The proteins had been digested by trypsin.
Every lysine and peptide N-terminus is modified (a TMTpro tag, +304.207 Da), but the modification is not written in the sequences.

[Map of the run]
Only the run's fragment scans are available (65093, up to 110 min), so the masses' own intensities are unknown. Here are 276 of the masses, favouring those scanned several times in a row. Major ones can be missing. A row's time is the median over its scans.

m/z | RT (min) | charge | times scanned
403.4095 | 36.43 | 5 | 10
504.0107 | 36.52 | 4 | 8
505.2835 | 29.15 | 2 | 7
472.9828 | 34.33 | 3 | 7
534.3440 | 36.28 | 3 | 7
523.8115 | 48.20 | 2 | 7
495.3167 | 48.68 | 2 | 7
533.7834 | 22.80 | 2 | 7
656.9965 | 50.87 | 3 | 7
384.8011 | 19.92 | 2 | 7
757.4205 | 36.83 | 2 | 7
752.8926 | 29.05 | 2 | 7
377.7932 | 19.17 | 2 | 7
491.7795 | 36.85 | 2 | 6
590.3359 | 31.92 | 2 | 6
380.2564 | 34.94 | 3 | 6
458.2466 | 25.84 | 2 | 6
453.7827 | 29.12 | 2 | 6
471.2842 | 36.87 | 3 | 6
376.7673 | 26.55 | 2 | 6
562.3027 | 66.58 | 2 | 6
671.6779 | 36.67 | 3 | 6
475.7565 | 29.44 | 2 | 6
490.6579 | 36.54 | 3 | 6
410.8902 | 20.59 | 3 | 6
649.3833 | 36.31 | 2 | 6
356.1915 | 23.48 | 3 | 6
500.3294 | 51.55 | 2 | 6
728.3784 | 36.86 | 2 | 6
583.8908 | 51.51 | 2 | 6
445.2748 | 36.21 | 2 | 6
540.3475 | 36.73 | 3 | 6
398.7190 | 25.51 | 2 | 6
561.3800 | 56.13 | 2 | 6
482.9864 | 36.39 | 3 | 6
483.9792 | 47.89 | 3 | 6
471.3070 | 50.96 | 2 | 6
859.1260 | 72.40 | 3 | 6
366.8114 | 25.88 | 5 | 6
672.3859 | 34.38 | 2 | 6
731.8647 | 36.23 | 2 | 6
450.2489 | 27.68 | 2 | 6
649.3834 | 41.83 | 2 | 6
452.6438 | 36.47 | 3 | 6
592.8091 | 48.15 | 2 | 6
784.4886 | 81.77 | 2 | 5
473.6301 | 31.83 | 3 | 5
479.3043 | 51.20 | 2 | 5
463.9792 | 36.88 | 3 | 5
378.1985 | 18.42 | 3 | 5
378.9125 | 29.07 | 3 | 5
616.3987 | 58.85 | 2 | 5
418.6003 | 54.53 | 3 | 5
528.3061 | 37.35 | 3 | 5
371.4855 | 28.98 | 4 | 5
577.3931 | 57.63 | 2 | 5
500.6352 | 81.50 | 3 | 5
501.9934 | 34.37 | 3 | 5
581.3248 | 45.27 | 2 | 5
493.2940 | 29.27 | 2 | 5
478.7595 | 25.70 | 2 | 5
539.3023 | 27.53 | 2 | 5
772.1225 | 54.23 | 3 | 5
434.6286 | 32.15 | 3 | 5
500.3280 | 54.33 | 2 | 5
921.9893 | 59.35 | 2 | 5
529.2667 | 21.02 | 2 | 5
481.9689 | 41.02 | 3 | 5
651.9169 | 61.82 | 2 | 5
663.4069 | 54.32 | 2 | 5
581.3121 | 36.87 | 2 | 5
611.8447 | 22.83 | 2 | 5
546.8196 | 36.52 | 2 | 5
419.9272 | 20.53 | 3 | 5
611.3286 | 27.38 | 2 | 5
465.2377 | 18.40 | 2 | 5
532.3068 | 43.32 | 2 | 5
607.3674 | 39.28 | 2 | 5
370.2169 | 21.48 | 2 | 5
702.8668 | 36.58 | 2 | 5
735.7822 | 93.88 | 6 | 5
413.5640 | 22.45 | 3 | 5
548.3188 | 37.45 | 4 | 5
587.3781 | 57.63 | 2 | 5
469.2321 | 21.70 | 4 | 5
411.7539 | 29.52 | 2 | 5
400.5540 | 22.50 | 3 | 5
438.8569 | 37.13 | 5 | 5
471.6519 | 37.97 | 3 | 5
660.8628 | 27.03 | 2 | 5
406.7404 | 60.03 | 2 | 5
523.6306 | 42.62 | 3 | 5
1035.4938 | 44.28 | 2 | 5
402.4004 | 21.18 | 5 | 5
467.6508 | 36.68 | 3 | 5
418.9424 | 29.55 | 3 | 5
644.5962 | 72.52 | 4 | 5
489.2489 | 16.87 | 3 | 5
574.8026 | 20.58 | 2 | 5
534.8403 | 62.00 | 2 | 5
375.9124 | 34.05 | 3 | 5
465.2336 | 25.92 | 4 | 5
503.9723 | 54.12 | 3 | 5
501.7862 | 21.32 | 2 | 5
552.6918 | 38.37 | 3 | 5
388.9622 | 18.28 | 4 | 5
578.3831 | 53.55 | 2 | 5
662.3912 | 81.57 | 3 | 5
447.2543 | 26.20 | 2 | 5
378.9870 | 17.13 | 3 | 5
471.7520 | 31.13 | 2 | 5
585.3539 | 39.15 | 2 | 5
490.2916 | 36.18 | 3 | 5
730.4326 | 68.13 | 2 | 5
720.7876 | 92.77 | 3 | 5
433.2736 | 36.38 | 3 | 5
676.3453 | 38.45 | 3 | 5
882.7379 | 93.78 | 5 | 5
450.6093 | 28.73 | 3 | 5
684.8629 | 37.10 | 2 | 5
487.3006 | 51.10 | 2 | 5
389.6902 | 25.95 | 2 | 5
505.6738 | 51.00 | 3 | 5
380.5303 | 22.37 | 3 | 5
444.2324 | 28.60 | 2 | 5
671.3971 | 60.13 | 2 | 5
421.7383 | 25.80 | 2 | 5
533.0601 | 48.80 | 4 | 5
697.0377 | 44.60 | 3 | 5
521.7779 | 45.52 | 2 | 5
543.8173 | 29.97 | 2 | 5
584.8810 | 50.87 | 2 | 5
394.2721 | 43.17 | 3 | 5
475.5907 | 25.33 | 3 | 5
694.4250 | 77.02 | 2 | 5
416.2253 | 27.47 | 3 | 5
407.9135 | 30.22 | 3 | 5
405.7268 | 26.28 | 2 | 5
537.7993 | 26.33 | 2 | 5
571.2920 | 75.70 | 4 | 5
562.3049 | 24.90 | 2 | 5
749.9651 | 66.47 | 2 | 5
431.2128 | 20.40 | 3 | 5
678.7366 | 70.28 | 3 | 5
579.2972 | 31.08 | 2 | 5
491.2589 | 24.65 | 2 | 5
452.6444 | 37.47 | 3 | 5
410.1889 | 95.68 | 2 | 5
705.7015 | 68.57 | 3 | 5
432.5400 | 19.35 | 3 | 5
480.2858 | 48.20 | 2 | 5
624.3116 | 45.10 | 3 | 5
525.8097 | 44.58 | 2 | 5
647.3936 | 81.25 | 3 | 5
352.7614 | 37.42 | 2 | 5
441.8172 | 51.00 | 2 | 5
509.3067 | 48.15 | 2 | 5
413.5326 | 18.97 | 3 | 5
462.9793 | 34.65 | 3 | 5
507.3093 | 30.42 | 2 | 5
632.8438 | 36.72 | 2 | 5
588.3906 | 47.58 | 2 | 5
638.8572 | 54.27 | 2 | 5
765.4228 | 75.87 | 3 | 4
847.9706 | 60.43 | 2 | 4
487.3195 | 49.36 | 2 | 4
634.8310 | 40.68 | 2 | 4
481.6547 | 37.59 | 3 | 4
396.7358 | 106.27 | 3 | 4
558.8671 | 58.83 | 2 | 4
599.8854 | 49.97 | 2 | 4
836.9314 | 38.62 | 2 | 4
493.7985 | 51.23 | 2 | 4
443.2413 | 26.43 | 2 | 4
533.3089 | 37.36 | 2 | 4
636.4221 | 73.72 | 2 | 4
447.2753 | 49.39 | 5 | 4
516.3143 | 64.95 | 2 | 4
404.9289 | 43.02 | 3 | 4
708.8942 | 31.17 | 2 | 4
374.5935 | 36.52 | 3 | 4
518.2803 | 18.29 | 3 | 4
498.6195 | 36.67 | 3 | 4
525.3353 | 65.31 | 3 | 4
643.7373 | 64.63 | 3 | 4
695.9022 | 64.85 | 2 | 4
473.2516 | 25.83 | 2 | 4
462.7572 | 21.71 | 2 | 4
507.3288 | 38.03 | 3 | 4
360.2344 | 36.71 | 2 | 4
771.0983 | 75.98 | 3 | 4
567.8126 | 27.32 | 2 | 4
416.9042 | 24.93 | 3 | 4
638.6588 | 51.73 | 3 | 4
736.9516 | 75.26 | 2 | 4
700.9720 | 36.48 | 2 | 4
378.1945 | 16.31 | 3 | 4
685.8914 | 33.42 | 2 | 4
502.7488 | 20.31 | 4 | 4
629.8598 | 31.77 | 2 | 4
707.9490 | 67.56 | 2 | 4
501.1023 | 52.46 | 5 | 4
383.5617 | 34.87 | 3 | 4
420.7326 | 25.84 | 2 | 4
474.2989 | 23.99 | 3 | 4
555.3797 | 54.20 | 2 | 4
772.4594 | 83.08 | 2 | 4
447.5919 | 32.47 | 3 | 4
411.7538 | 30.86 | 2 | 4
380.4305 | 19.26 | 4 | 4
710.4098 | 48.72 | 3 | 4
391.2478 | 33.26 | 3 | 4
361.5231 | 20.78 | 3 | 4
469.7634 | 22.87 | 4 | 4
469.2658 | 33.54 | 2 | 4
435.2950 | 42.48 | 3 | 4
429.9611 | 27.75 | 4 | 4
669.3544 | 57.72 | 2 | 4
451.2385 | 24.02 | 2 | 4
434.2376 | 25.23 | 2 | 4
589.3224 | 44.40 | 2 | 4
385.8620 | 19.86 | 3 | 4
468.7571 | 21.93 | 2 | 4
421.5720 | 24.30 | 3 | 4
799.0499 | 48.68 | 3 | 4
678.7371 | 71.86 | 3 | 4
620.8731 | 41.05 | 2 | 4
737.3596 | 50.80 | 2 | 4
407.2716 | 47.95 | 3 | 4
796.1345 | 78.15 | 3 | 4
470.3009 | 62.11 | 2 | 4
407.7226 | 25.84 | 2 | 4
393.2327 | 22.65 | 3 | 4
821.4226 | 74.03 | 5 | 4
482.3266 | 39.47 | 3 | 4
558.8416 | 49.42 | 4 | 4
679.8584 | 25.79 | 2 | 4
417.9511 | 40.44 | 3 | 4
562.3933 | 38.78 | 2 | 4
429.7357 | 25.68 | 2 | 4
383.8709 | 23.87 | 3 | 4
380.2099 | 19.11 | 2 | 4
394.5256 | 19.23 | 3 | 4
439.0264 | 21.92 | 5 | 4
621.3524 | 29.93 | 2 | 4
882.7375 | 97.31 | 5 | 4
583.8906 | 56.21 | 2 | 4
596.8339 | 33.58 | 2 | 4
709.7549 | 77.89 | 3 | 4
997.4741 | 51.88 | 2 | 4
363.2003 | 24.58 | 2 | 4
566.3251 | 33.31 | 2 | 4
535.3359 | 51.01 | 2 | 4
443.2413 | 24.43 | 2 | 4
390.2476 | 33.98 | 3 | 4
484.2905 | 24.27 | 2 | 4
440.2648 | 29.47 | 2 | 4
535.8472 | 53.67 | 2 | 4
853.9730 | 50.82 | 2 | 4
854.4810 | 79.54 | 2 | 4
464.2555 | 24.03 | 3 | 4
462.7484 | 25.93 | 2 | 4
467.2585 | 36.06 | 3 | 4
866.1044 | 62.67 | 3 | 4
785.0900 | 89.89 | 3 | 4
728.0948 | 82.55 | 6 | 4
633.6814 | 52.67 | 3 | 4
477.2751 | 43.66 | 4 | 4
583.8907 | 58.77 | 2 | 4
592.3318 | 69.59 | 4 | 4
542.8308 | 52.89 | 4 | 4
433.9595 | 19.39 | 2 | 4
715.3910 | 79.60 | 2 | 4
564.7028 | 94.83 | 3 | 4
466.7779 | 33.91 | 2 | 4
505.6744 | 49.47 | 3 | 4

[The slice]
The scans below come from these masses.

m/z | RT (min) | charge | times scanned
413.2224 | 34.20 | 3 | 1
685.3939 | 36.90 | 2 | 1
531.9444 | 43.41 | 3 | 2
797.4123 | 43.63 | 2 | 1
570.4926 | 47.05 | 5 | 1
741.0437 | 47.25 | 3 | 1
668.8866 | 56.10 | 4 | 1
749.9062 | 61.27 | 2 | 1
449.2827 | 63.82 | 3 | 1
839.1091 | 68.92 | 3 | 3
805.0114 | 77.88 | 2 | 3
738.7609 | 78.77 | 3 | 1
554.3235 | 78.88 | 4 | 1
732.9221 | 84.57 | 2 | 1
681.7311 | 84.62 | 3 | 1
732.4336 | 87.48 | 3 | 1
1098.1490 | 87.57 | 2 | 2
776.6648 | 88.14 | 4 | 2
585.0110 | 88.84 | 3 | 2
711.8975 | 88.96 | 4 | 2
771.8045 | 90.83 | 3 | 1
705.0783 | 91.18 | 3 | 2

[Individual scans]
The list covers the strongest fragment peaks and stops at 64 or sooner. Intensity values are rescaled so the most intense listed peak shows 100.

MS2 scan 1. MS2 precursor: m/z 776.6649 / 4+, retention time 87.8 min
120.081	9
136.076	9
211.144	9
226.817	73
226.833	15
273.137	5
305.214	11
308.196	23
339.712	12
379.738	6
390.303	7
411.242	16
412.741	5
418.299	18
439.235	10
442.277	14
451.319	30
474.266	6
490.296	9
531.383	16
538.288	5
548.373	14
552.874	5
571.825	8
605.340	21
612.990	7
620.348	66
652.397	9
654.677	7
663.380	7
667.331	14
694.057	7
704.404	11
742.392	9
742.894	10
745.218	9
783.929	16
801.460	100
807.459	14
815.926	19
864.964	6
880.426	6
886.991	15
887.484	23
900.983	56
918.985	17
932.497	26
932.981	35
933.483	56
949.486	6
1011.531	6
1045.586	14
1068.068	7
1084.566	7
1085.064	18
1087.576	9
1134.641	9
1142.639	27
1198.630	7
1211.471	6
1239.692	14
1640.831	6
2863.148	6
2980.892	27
Peak labels:
* 442.28 = y_4+
* 605.34 = y_5+
* 704.40 = y_6+
* 801.46 = y_7+
* 932.50 = y_8+
* 1045.59 = y_9+
* 1142.64 = y_10+
* 571.83 = y_10++
* 1239.69 = y_11+
* 620.35 = y_11++
* 418.30 = b_1+
* 531.38 = b_2+
* 807.46 = b_4+
* 1198.63 = b_7+
* 742.39 = b_9++
* 815.93 = b_10++
* 932.98 = b_12++
* 654.68 = b_13+++
* 1134.64 = b_7-CH4SO+
* 390.30 = a_1+
* 211.14 = int PL
* 308.20 = int PPL
* 439.24 = int PPLM
* 538.29 = int RFPH
* 120.08 = immonium F
* 136.08 = immonium Y
* 305.21 = cleaved tag
* 742.89 = b_9++ iso1
* 933.48 = b_12++ iso1
Assignment: IIM[Oxidation]EYLDERFPHPPLMPVYPVAR
Est. probability: 99%

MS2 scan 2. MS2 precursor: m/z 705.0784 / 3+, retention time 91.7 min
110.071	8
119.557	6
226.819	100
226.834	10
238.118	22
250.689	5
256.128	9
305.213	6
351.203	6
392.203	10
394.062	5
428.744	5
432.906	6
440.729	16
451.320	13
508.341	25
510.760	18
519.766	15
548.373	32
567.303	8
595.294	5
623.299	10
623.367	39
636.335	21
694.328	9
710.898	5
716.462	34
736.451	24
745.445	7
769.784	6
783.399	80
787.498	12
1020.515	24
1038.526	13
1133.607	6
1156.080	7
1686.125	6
Peak labels:
* 451.32 = y_1+
* 508.34 = y_2+
* 623.37 = y_3+
* 736.45 = y_4+
* 636.34 = b_3+
* 783.40 = b_4+
* 1038.53 = b_7+
* 1020.52 = b_7-H2O+
* 1133.61 = b_8-H2O+
* 238.12 = int PAS-H2O
* 256.13 = int PAS
* 305.21 = cleaved tag
Assignment: MAEFPASLLILN[Deamidated]GK
Est. probability: 85%

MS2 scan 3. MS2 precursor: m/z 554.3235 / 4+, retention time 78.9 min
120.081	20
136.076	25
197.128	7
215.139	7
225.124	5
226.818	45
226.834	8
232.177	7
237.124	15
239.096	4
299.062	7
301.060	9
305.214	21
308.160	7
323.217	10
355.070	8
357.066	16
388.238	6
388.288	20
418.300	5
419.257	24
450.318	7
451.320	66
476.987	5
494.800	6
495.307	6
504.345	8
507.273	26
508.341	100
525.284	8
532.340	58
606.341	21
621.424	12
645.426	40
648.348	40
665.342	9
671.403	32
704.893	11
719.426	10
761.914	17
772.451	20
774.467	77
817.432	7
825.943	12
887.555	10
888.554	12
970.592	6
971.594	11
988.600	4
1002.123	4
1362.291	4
Peak labels:
* 451.32 = y_1+
* 621.42 = y_3+
* 665.34 = b_4+
* 525.28 = b_7++
* 648.35 = b_9++
* 704.89 = b_10++
* 761.91 = b_11++
* 825.94 = b_13++
* 817.43 = b_13-NH3++
* 120.08 = immonium F
* 305.21 = cleaved tag
Assignment: SASDIRDVFINAGIK
Est. probability: 99%

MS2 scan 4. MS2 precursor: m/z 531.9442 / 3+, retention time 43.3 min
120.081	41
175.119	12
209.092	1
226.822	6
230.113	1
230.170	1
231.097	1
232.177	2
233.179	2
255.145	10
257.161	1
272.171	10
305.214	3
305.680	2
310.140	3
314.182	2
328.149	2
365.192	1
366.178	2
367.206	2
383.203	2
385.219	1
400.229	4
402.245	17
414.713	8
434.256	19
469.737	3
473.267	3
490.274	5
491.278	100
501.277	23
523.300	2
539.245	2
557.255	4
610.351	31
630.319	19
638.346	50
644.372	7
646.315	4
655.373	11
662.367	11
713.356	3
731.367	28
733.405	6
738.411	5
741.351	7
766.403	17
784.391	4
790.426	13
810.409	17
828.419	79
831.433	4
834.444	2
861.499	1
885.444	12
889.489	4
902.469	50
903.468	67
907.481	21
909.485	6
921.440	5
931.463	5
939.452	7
Peak labels:
* 175.12 = y_1+
* 272.17 = y_2+
* 400.23 = y_3+
* 501.28 = y_4+
* 630.32 = y_5+
* 731.37 = y_6+
* 828.42 = y_7+
* 414.71 = y_7++
* 434.26 = b_1+
* 491.28 = b_2+
* 638.35 = b_3+
* 766.40 = b_4+
* 255.15 = y_2-NH3+
* 383.20 = y_3-NH3+
* 713.36 = y_6-H2O+
* 810.41 = y_7-H2O+
* 939.45 = y_8-NH3+
* 469.74 = y_8-H2O++
* 473.27 = b_2-H2O+
* 610.35 = a_3+
* 738.41 = a_4+
* 230.11 = int TQ
* 231.10 = int TE
* 310.14 = int PTE-H2O
* 328.15 = int PTE
* 557.26 = int PTETQ
* 120.08 = immonium F
* 305.21 = cleaved tag
Assignment: EGFQPTETQPR
Est. probability: 99%

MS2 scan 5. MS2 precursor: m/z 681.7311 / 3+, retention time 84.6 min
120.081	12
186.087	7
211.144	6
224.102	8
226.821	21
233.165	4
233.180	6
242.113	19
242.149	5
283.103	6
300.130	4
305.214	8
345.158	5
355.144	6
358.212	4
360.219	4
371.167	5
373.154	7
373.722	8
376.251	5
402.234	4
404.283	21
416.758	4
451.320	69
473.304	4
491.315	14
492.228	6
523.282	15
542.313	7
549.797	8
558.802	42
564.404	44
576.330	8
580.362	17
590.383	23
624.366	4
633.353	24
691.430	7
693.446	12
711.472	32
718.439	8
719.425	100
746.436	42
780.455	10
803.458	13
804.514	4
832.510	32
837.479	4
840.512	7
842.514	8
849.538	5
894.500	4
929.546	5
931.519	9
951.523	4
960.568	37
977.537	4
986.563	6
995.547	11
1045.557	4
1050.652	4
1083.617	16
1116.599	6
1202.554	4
Peak labels:
* 451.32 = y_1+
* 564.40 = y_2+
* 711.47 = y_3+
* 842.51 = y_4+
* 929.55 = y_5+
* 986.56 = y_6+
* 1083.62 = y_7+
* 542.31 = y_7++
* 404.28 = b_1+
* 491.32 = b_2+
* 590.38 = b_3+
* 719.43 = b_4+
* 832.51 = b_5+
* 960.57 = b_6+
* 473.30 = b_2-H2O+
* 691.43 = a_4+
* 804.51 = a_5+
* 224.10 = int PGS-H2O
* 242.11 = int PGS
* 242.15 = int IQ
* 373.15 = int PGSM
* 120.08 = immonium F
* 305.21 = cleaved tag
Assignment: VSVEIQPGSMFLK
Est. probability: 99%

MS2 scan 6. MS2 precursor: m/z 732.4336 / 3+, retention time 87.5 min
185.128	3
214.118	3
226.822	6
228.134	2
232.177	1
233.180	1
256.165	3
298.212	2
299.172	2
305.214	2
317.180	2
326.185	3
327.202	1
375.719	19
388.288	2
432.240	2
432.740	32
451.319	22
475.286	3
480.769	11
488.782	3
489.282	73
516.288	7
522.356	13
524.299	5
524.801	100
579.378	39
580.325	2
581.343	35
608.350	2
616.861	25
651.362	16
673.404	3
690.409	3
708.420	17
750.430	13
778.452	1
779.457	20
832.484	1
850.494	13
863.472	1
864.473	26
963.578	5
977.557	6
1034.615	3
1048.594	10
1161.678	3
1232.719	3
Peak labels:
* 451.32 = y_1+
* 522.36 = y_2+
* 579.38 = y_3+
* 708.42 = y_4+
* 779.46 = y_5+
* 850.49 = y_6+
* 963.58 = y_7+
* 1034.62 = y_8+
* 580.33 = b_3+
* 651.36 = b_4+
* 750.43 = b_5+
* 864.47 = b_6+
* 977.56 = b_7+
* 1048.59 = b_8+
* 1161.68 = b_9+
* 1232.72 = b_10+
* 690.41 = y_4-H2O+
* 832.48 = y_6-H2O+
* 256.17 = int ALA
* 298.21 = int LAL
* 299.17 = int NLA
* 327.20 = int VNL
* 305.21 = cleaved tag
Assignment: SSTAVNLALALAAEGAK
Est. probability: 99%

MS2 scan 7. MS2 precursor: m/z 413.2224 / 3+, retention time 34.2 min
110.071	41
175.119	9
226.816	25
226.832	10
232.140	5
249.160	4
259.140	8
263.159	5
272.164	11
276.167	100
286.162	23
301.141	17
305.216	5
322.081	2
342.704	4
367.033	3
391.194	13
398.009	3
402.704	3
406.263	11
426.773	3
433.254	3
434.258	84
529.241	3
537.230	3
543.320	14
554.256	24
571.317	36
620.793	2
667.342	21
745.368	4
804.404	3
Peak labels:
* 175.12 = y_1+
* 276.17 = y_2+
* 391.19 = y_3+
* 554.26 = y_4+
* 667.34 = y_5+
* 804.40 = y_6+
* 402.70 = y_6++
* 434.26 = b_1+
* 571.32 = b_2+
* 286.16 = b_2++
* 342.70 = b_3++
* 259.14 = y_2-NH3+
* 537.23 = y_4-NH3+
* 406.26 = a_1+
* 543.32 = a_2+
* 529.24 = int HLYD
* 110.07 = immonium H
* 305.22 = cleaved tag
Assignment: EHLYDTR
Est. probability: 95%

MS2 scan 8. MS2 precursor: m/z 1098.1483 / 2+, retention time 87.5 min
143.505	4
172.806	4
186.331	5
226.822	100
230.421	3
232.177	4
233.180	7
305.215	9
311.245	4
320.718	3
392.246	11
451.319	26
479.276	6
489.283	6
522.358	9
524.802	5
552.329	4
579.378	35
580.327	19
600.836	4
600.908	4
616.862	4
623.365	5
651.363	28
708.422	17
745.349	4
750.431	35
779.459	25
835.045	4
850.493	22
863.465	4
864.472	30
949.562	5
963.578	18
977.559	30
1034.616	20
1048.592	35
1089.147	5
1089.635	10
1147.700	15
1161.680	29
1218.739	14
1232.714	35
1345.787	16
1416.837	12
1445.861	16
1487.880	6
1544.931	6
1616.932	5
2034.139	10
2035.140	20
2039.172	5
The same neutral mass as scan 6, in a different charge state and at about the same time. The peaks in common include that scan's y_1+, y_2+, y_3+, y_4+, y_5+, y_6+, y_7+ and y_8+.
Peak labels:
* 451.32 = y_1+
* 522.36 = y_2+
* 579.38 = y_3+
* 708.42 = y_4+
* 779.46 = y_5+
* 850.49 = y_6+
* 963.58 = y_7+
* 1034.62 = y_8+
* 1147.70 = y_9+
* 1218.74 = y_10+
* 1445.86 = y_12+
* 1544.93 = y_13+
* 392.25 = b_1+
* 479.28 = b_2+
* 580.33 = b_3+
* 651.36 = b_4+
* 750.43 = b_5+
* 864.47 = b_6+
* 977.56 = b_7+
* 1048.59 = b_8+
* 1161.68 = b_9+
* 1232.71 = b_10+
* 1345.79 = b_11+
* 1416.84 = b_12+
* 1487.88 = b_13+
* 1616.93 = b_14+
* 552.33 = a_3+
* 623.37 = a_4+
* 949.56 = a_7+
* 1089.15 = precursor-H2O++
* 1089.64 = precursor-NH3++
* 305.22 = cleaved tag
Assignment: SSTAVNLALALAAEGAK
Est. probability: 99%

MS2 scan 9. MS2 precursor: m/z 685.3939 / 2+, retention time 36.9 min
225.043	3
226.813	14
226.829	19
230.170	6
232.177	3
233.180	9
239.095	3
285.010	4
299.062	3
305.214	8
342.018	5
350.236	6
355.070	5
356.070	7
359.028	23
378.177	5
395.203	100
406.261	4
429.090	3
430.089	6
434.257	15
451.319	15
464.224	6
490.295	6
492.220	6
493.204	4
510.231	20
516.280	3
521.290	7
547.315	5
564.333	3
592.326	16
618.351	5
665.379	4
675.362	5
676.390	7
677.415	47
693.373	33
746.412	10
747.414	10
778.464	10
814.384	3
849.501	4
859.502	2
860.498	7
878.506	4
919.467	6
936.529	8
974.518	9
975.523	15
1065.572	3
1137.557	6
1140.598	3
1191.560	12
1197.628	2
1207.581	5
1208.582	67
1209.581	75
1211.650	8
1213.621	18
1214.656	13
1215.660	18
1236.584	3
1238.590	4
Peak labels:
* 451.32 = y_1+
* 677.42 = y_3+
* 778.46 = y_4+
* 849.50 = y_5+
* 936.53 = y_6+
* 434.26 = b_1+
* 521.29 = b_2+
* 592.33 = b_3+
* 693.37 = b_4+
* 919.47 = b_6+
* 675.36 = b_4-H2O+
* 406.26 = a_1+
* 564.33 = a_3+
* 665.38 = a_4+
* 676.39 = precursor-H2O++
* 305.21 = cleaved tag
Assignment: ESATPEK
Est. probability: 99%

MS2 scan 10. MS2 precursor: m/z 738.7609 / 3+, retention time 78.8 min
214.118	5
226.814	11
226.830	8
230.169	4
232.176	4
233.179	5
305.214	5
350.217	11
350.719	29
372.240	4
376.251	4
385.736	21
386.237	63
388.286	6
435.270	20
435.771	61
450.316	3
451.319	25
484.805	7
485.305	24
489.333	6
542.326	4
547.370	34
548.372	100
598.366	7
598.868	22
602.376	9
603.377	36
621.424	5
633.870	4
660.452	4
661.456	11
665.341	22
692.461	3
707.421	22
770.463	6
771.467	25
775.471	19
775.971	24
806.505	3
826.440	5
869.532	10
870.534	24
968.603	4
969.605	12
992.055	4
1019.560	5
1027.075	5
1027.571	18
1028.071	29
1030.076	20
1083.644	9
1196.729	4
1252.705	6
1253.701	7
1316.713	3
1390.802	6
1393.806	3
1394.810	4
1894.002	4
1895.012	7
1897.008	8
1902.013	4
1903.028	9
Same neutral mass as scan 3, in a different charge state and at about the same time. The peaks in common include that scan's b_4+, y_1+ and y_3+.
Peak labels:
* 451.32 = y_1+
* 621.42 = y_3+
* 692.46 = y_4+
* 806.51 = y_5+
* 775.47 = y_11++
* 665.34 = b_4+
* 305.21 = cleaved tag
* 775.97 = y_11++ iso1
Assignment: SASDIRDVFINAGIK
Est. probability: 90%

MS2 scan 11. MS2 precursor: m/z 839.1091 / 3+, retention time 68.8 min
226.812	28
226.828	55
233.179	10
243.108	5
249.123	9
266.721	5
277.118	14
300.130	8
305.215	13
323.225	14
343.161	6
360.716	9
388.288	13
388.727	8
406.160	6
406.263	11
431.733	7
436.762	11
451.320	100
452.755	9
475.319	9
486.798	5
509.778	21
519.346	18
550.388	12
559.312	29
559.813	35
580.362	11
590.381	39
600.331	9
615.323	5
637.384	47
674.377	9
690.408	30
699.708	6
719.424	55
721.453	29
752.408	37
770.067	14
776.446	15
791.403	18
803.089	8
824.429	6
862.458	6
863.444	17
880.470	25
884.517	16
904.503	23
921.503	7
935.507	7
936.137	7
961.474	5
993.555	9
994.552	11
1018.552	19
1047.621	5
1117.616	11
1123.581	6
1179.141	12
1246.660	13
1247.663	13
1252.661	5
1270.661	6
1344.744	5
Peak labels:
* 451.32 = y_1+
* 580.36 = y_2+
* 637.38 = y_3+
* 752.41 = y_4+
* 880.47 = y_5+
* 993.56 = y_6+
* 406.26 = b_1+
* 519.35 = b_2+
* 590.38 = b_3+
* 719.42 = b_4+
* 776.45 = b_5+
* 904.50 = b_6+
* 1018.55 = b_7+
* 1117.62 = b_8+
* 1246.66 = b_9+
* 862.46 = y_5-H2O+
* 863.44 = y_5-NH3+
* 431.73 = y_5-H2O++
* 243.11 = int QN
* 249.12 = int EF-CO
* 277.12 = int EF
* 300.13 = int GQN
* 343.16 = int NVE
* 406.16 = int EFE
* 305.22 = cleaved tag
* 994.55 = y_6+ iso1
* 1247.66 = b_9+ iso1
Assignment: TLAEGQNVEFEIQDGQ[Deamidated]K
Est. probability: 99%

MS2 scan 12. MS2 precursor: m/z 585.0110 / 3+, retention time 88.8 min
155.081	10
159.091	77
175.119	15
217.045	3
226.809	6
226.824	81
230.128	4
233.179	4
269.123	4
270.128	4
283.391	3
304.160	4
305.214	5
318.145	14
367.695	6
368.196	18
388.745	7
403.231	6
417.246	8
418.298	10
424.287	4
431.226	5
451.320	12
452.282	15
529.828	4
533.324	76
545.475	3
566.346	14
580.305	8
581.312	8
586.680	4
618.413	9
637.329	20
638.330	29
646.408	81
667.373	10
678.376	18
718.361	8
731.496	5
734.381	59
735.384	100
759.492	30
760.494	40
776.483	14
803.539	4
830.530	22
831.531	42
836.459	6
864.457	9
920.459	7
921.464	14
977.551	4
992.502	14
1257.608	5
Peak labels:
* 451.32 = y_1+
* 566.35 = y_2+
* 776.48 = y_4+
* 388.75 = y_4++
* 452.28 = b_1+
* 678.38 = b_3+
* 864.46 = b_4+
* 424.29 = a_1+
* 836.46 = a_4+
* 159.09 = immonium W
* 305.21 = cleaved tag
Assignment: FPEWLPLDK
Est. probability: 99%

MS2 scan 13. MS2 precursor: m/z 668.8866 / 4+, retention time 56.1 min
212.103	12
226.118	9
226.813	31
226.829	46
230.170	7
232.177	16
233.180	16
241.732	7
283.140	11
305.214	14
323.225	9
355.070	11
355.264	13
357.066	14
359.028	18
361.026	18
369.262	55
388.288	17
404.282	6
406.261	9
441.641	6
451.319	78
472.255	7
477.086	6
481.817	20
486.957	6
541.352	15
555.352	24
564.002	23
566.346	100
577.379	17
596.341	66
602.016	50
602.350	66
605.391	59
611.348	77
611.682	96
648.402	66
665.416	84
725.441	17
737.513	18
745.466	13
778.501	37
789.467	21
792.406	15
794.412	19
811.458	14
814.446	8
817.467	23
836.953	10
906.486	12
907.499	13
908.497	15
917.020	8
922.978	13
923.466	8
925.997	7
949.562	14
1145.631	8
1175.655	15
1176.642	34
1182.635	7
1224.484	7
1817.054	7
Peak labels: no assignments
Assignment: no confident match

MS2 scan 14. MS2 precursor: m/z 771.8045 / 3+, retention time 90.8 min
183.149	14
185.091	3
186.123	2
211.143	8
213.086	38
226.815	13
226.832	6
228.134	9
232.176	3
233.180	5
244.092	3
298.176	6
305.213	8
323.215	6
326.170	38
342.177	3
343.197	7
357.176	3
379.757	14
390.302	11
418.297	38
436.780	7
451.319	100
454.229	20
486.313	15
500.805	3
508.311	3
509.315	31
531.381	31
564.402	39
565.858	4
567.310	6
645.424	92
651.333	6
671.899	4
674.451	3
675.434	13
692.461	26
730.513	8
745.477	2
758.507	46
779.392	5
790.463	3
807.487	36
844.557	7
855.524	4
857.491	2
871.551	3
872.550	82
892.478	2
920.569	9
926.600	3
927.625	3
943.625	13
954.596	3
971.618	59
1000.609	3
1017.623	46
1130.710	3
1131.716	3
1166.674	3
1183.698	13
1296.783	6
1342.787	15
Peak labels:
* 451.32 = y_1+
* 564.40 = y_2+
* 692.46 = y_3+
* 807.49 = y_4+
* 920.57 = y_5+
* 1017.62 = y_6+
* 509.32 = y_6++
* 1130.71 = y_7+
* 565.86 = y_7++
* 1342.79 = y_9+
* 671.90 = y_9++
* 418.30 = b_1+
* 531.38 = b_2+
* 645.42 = b_3+
* 758.51 = b_4+
* 872.55 = b_5+
* 971.62 = b_6+
* 1183.70 = b_8+
* 1296.78 = b_9+
* 674.45 = y_3-H2O+
* 675.43 = y_3-NH3+
* 790.46 = y_4-NH3+
* 500.81 = y_6-NH3++
* 855.52 = b_5-NH3+
* 954.60 = b_6-NH3+
* 1166.67 = b_8-NH3+
* 390.30 = a_1+
* 730.51 = a_4+
* 844.56 = a_5+
* 943.63 = a_6+
* 183.15 = int LP-CO
* 185.09 = int PD-CO
* 211.14 = int LP
* 213.09 = int PD
* 228.13 = int LN
* 244.09 = int DQ
* 326.17 = int PDL
* 342.18 = int NIN
* 357.18 = int LDQ
* 454.23 = int PLDQ
* 567.31 = int PLDQI
* 651.33 = int PDLPLD
* 305.21 = cleaved tag
* 1131.72 = y_7+ iso1
Assignment: ILNINVPDLPLDQIK
Est. probability: 99%

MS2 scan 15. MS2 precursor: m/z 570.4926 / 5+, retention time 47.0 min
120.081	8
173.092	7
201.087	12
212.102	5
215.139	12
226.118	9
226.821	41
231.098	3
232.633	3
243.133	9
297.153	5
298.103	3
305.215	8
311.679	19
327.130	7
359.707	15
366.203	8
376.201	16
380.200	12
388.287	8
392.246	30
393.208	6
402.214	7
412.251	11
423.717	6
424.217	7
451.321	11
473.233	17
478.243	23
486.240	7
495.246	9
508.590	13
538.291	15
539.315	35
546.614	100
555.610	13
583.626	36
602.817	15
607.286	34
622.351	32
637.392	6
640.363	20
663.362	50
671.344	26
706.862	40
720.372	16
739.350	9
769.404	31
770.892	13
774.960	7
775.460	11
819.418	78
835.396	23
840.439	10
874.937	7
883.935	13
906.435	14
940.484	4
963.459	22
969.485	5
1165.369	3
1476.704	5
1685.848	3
Peak labels:
* 451.32 = y_1+
* 412.25 = y_4++
* 538.29 = y_6++
* 602.82 = y_7++
* 402.21 = y_7+++
* 671.34 = y_8++
* 706.86 = y_9++
* 770.89 = y_10++
* 819.42 = y_11++
* 546.61 = y_11+++
* 883.94 = y_12++
* 940.48 = y_13++
* 392.25 = b_1+
* 539.32 = b_2+
* 640.36 = b_3+
* 769.40 = b_4+
* 840.44 = b_5+
* 969.49 = b_6+
* 874.94 = y_12-H2O++
* 622.35 = b_3-H2O+
* 173.09 = int EA-CO
* 201.09 = int EA
* 215.14 = int EI-CO
* 226.12 = int PQ
* 231.10 = int TE
* 243.13 = int EI
* 297.15 = int PQA
* 120.08 = immonium F
* 305.22 = cleaved tag
Assignment: SFTEAEIEPQAHEHDRSEK
Est. probability: 99%

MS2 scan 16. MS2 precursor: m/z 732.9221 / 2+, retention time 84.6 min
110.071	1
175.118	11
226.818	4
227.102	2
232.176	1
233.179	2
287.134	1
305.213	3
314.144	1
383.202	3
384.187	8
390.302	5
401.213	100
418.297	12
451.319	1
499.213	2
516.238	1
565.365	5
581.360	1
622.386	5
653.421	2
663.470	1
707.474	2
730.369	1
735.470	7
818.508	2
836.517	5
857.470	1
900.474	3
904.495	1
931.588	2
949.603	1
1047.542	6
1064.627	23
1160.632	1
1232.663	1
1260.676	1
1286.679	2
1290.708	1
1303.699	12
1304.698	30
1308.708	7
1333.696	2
Peak labels:
* 175.12 = y_1+
* 401.21 = y_3+
* 516.24 = y_4+
* 730.37 = y_6+
* 900.47 = y_8+
* 1047.54 = y_9+
* 418.30 = b_1+
* 565.37 = b_2+
* 622.39 = b_3+
* 735.47 = b_4+
* 836.52 = b_5+
* 949.60 = b_6+
* 1064.63 = b_7+
* 287.13 = y_2-NH3+
* 383.20 = y_3-H2O+
* 384.19 = y_3-NH3+
* 499.21 = y_4-NH3+
* 818.51 = b_5-H2O+
* 931.59 = b_6-H2O+
* 390.30 = a_1+
* 707.47 = a_4+
* 227.10 = int PE
* 305.21 = cleaved tag
Assignment: LFGLTIDPER
Est. probability: 99%

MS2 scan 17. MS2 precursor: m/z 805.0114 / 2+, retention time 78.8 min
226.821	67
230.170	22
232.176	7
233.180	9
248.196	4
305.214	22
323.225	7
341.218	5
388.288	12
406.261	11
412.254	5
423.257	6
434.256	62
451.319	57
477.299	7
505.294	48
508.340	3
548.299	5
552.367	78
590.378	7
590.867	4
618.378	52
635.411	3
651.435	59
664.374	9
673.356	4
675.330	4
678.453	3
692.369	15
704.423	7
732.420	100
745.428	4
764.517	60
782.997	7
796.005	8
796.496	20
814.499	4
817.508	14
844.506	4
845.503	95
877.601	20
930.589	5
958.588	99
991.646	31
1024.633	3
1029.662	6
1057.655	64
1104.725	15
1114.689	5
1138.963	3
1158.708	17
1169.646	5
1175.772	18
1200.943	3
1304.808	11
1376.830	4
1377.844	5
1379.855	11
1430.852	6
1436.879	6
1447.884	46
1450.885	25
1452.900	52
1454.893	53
Peak labels:
* 451.32 = y_1+
* 552.37 = y_2+
* 651.44 = y_3+
* 764.52 = y_4+
* 877.60 = y_5+
* 991.65 = y_6+
* 1104.73 = y_7+
* 1175.77 = y_8+
* 434.26 = b_1+
* 505.29 = b_2+
* 618.38 = b_3+
* 732.42 = b_4+
* 845.50 = b_5+
* 958.59 = b_6+
* 1057.66 = b_7+
* 1158.71 = b_8+
* 406.26 = a_1+
* 477.30 = a_2+
* 590.38 = a_3+
* 704.42 = a_4+
* 817.51 = a_5+
* 930.59 = a_6+
* 1029.66 = a_7+
* 796.01 = precursor-H2O++
* 796.50 = precursor-NH3++
* 341.22 = int LNI
* 412.25 = int ALNI
* 305.21 = cleaved tag
Assignment: EALNILVTK
Est. probability: 99%

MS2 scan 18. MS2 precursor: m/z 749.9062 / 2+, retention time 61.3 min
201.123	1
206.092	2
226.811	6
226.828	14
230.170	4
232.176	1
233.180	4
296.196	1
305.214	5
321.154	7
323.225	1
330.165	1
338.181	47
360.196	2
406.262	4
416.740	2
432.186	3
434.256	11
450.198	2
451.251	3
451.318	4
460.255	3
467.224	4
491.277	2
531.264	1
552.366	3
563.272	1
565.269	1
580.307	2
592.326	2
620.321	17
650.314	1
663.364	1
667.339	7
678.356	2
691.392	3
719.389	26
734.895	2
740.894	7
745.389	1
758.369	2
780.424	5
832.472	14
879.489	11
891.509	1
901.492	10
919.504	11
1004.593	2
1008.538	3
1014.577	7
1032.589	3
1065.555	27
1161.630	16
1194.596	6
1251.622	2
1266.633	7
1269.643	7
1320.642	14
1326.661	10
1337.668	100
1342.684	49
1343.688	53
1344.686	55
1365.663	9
Peak labels:
* 338.18 = y_2+
* 467.22 = y_3+
* 580.31 = y_4+
* 667.34 = y_5+
* 780.42 = y_6+
* 879.49 = y_7+
* 1008.54 = y_8+
* 1065.56 = y_9+
* 434.26 = b_1+
* 491.28 = b_2+
* 620.32 = b_3+
* 719.39 = b_4+
* 832.47 = b_5+
* 919.50 = b_6+
* 1032.59 = b_7+
* 1161.63 = b_8+
* 321.15 = y_2-NH3+
* 450.20 = y_3-NH3+
* 650.31 = y_5-NH3+
* 901.49 = b_6-H2O+
* 1014.58 = b_7-H2O+
* 406.26 = a_1+
* 592.33 = a_3+
* 691.39 = a_4+
* 891.51 = a_6+
* 1004.59 = a_7+
* 740.89 = precursor-H2O++
* 330.17 = int SIE
* 305.21 = cleaved tag
Assignment: EGEVISIEYR
Est. probability: 99%

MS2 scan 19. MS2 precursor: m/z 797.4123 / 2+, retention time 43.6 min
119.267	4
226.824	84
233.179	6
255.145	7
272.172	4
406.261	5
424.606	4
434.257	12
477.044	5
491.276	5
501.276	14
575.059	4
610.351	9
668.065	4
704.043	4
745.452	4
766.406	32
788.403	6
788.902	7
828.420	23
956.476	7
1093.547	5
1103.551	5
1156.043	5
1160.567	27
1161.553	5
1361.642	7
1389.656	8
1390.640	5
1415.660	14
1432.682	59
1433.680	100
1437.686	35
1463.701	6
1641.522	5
Same neutral mass as scan 4, in a different charge state and at about the same time. The peaks in common include scan 4's b_1+, b_2+, b_4+, y_2+, y_4+ and y_7+.
Peak labels:
* 272.17 = y_2+
* 501.28 = y_4+
* 828.42 = y_7+
* 956.48 = y_8+
* 1103.55 = y_9+
* 1160.57 = y_10+
* 434.26 = b_1+
* 491.28 = b_2+
* 766.41 = b_4+
* 1093.55 = b_7+
* 255.15 = y_2-NH3+
* 406.26 = a_1+
* 610.35 = a_3+
* 788.40 = precursor-H2O++
* 788.90 = precursor-NH3++
Assignment: EGFQPTETQPR
Est. probability: 99%

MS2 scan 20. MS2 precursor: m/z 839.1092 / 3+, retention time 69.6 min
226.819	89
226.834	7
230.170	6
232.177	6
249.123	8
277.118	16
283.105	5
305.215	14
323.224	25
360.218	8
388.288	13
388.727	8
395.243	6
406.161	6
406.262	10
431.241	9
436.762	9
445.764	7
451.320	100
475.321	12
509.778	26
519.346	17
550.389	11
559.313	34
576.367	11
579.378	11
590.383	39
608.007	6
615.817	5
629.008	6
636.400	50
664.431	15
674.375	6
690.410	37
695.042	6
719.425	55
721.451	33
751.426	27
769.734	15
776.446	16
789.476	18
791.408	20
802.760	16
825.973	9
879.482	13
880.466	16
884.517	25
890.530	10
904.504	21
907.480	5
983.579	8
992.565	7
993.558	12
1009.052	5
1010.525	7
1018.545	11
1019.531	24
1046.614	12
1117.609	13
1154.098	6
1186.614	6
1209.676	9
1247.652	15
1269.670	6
Same precursor as scan 11. A modification may sit on another residue here, which would move the fragments between the two sites. Recurring here: that scan's b_4+, b_5+, b_6+, b_7+, b_8+, y_1+, y_5+ and y_6+.
Peak labels:
* 451.32 = y_1+
* 579.38 = y_2+
* 636.40 = y_3+
* 751.43 = y_4+
* 880.47 = y_5+
* 993.56 = y_6+
* 1269.67 = y_8+
* 406.26 = b_1+
* 519.35 = b_2+
* 590.38 = b_3+
* 719.43 = b_4+
* 776.45 = b_5+
* 904.50 = b_6+
* 1018.55 = b_7+
* 1117.61 = b_8+
* 406.16 = int EFE
* 305.22 = cleaved tag
Assignment: TLAEGQNVEFEIQ[Deamidated]DGQK
Est. probability: 90%

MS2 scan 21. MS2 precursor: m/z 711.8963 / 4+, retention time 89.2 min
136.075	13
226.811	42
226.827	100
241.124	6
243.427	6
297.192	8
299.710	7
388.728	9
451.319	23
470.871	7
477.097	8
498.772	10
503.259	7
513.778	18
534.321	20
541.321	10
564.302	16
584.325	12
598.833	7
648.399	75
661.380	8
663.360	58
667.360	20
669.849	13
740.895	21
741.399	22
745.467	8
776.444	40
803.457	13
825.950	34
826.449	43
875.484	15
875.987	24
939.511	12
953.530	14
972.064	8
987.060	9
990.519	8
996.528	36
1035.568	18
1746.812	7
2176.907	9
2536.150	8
Peak labels:
* 541.32 = y_6++
* 598.83 = y_7++
* 667.36 = y_8++
* 740.90 = y_9++
* 825.95 = y_11++
* 875.48 = y_12++
* 953.53 = y_14++
* 534.32 = b_2+
* 663.36 = b_3+
* 776.44 = b_4+
* 939.51 = b_5+
* 996.53 = b_6+
* 136.08 = immonium Y
* 741.40 = y_9++ iso1
* 826.45 = y_11++ iso1
* 875.99 = y_12++ iso1
Assignment: TQEIYGVVGIFHDITEMKR
Est. probability: 99%

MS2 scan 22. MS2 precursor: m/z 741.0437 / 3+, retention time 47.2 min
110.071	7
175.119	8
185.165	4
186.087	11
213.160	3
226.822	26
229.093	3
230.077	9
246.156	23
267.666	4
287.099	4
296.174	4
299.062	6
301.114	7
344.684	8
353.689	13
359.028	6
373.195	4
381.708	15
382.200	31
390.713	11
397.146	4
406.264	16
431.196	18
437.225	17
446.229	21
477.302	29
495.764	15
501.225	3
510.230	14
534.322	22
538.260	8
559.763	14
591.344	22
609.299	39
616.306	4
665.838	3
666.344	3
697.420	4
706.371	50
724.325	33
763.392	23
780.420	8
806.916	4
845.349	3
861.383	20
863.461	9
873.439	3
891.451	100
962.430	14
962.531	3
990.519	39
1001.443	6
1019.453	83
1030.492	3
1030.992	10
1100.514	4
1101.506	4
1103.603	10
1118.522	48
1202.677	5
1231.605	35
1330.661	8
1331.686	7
Peak labels:
* 175.12 = y_1+
* 246.16 = y_2+
* 538.26 = y_4+
* 609.30 = y_5+
* 724.33 = y_6+
* 861.38 = y_7+
* 431.20 = y_7++
* 962.43 = y_8+
* 1019.45 = y_9+
* 510.23 = y_9++
* 1118.52 = y_10+
* 559.76 = y_10++
* 1231.61 = y_11+
* 616.31 = y_11++
* 1330.66 = y_12+
* 665.84 = y_12++
* 406.26 = b_1+
* 477.30 = b_2+
* 534.32 = b_3+
* 591.34 = b_4+
* 706.37 = b_5+
* 763.39 = b_6+
* 891.45 = b_7+
* 990.52 = b_8+
* 1103.60 = b_9+
* 1202.68 = b_10+
* 806.92 = b_14++
* 1001.44 = y_9-H2O+
* 501.23 = y_9-H2O++
* 1100.51 = y_10-H2O+
* 1101.51 = y_10-NH3+
* 873.44 = b_7-H2O+
* 185.17 = int VL-CO
* 186.09 = int GQ
* 213.16 = int VL
* 230.08 = int GGD
* 287.10 = int GGDG
* 301.11 = int DGQ
* 110.07 = immonium H
* 666.34 = y_12++ iso1
Assignment: TAGGDGQVLVGTHDAYEAR
Est. probability: 99%

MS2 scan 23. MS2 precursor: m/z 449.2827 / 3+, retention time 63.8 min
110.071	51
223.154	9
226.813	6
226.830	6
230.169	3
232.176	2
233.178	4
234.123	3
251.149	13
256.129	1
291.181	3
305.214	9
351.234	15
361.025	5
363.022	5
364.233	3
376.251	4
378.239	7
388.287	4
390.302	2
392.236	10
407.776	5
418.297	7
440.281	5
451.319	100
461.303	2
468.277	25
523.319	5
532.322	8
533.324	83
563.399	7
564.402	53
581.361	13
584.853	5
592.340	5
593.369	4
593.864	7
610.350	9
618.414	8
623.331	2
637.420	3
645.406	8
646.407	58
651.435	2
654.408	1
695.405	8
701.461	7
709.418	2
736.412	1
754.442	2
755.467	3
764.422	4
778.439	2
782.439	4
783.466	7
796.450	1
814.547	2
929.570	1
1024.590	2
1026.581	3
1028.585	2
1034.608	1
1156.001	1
Peak labels:
* 451.32 = y_1+
* 637.42 = y_3+
* 376.25 = b_1+
* 523.32 = b_2+
* 610.35 = b_3+
* 709.42 = b_4+
* 796.45 = b_5+
* 592.34 = b_3-H2O+
* 778.44 = b_5-H2O+
* 305.21 = cleaved tag
Assignment: AFSVSVK
Est. probability: 95%

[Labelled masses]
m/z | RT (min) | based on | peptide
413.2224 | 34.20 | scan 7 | EHLYDTR
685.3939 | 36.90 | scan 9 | ESATPEK
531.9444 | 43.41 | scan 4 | EGFQPTETQPR
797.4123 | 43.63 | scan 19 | EGFQPTETQPR
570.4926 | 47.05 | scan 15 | SFTEAEIEPQAHEHDRSEK
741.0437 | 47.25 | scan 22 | TAGGDGQVLVGTHDAYEAR
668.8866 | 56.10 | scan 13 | unlabelled
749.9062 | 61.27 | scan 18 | EGEVISIEYR
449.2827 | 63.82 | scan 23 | AFSVSVK
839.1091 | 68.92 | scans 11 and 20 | TLAEGQNVEFEIQDGQ[Deamidated]K
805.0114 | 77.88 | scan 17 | EALNILVTK
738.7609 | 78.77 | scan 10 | SASDIRDVFINAGIK
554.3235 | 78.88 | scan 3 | SASDIRDVFINAGIK
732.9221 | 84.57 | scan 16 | LFGLTIDPER
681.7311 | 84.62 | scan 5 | VSVEIQPGSMFLK
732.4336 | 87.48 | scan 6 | SSTAVNLALALAAEGAK
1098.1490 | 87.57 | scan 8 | SSTAVNLALALAAEGAK
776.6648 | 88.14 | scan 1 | IIM[Oxidation]EYLDERFPHPPLMPVYPVAR
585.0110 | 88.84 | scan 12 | FPEWLPLDK
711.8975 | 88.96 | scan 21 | TQEIYGVVGIFHDITEMKR
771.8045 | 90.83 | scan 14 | ILNINVPDLPLDQIK
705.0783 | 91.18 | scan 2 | MAEFPASLLILN[Deamidated]GK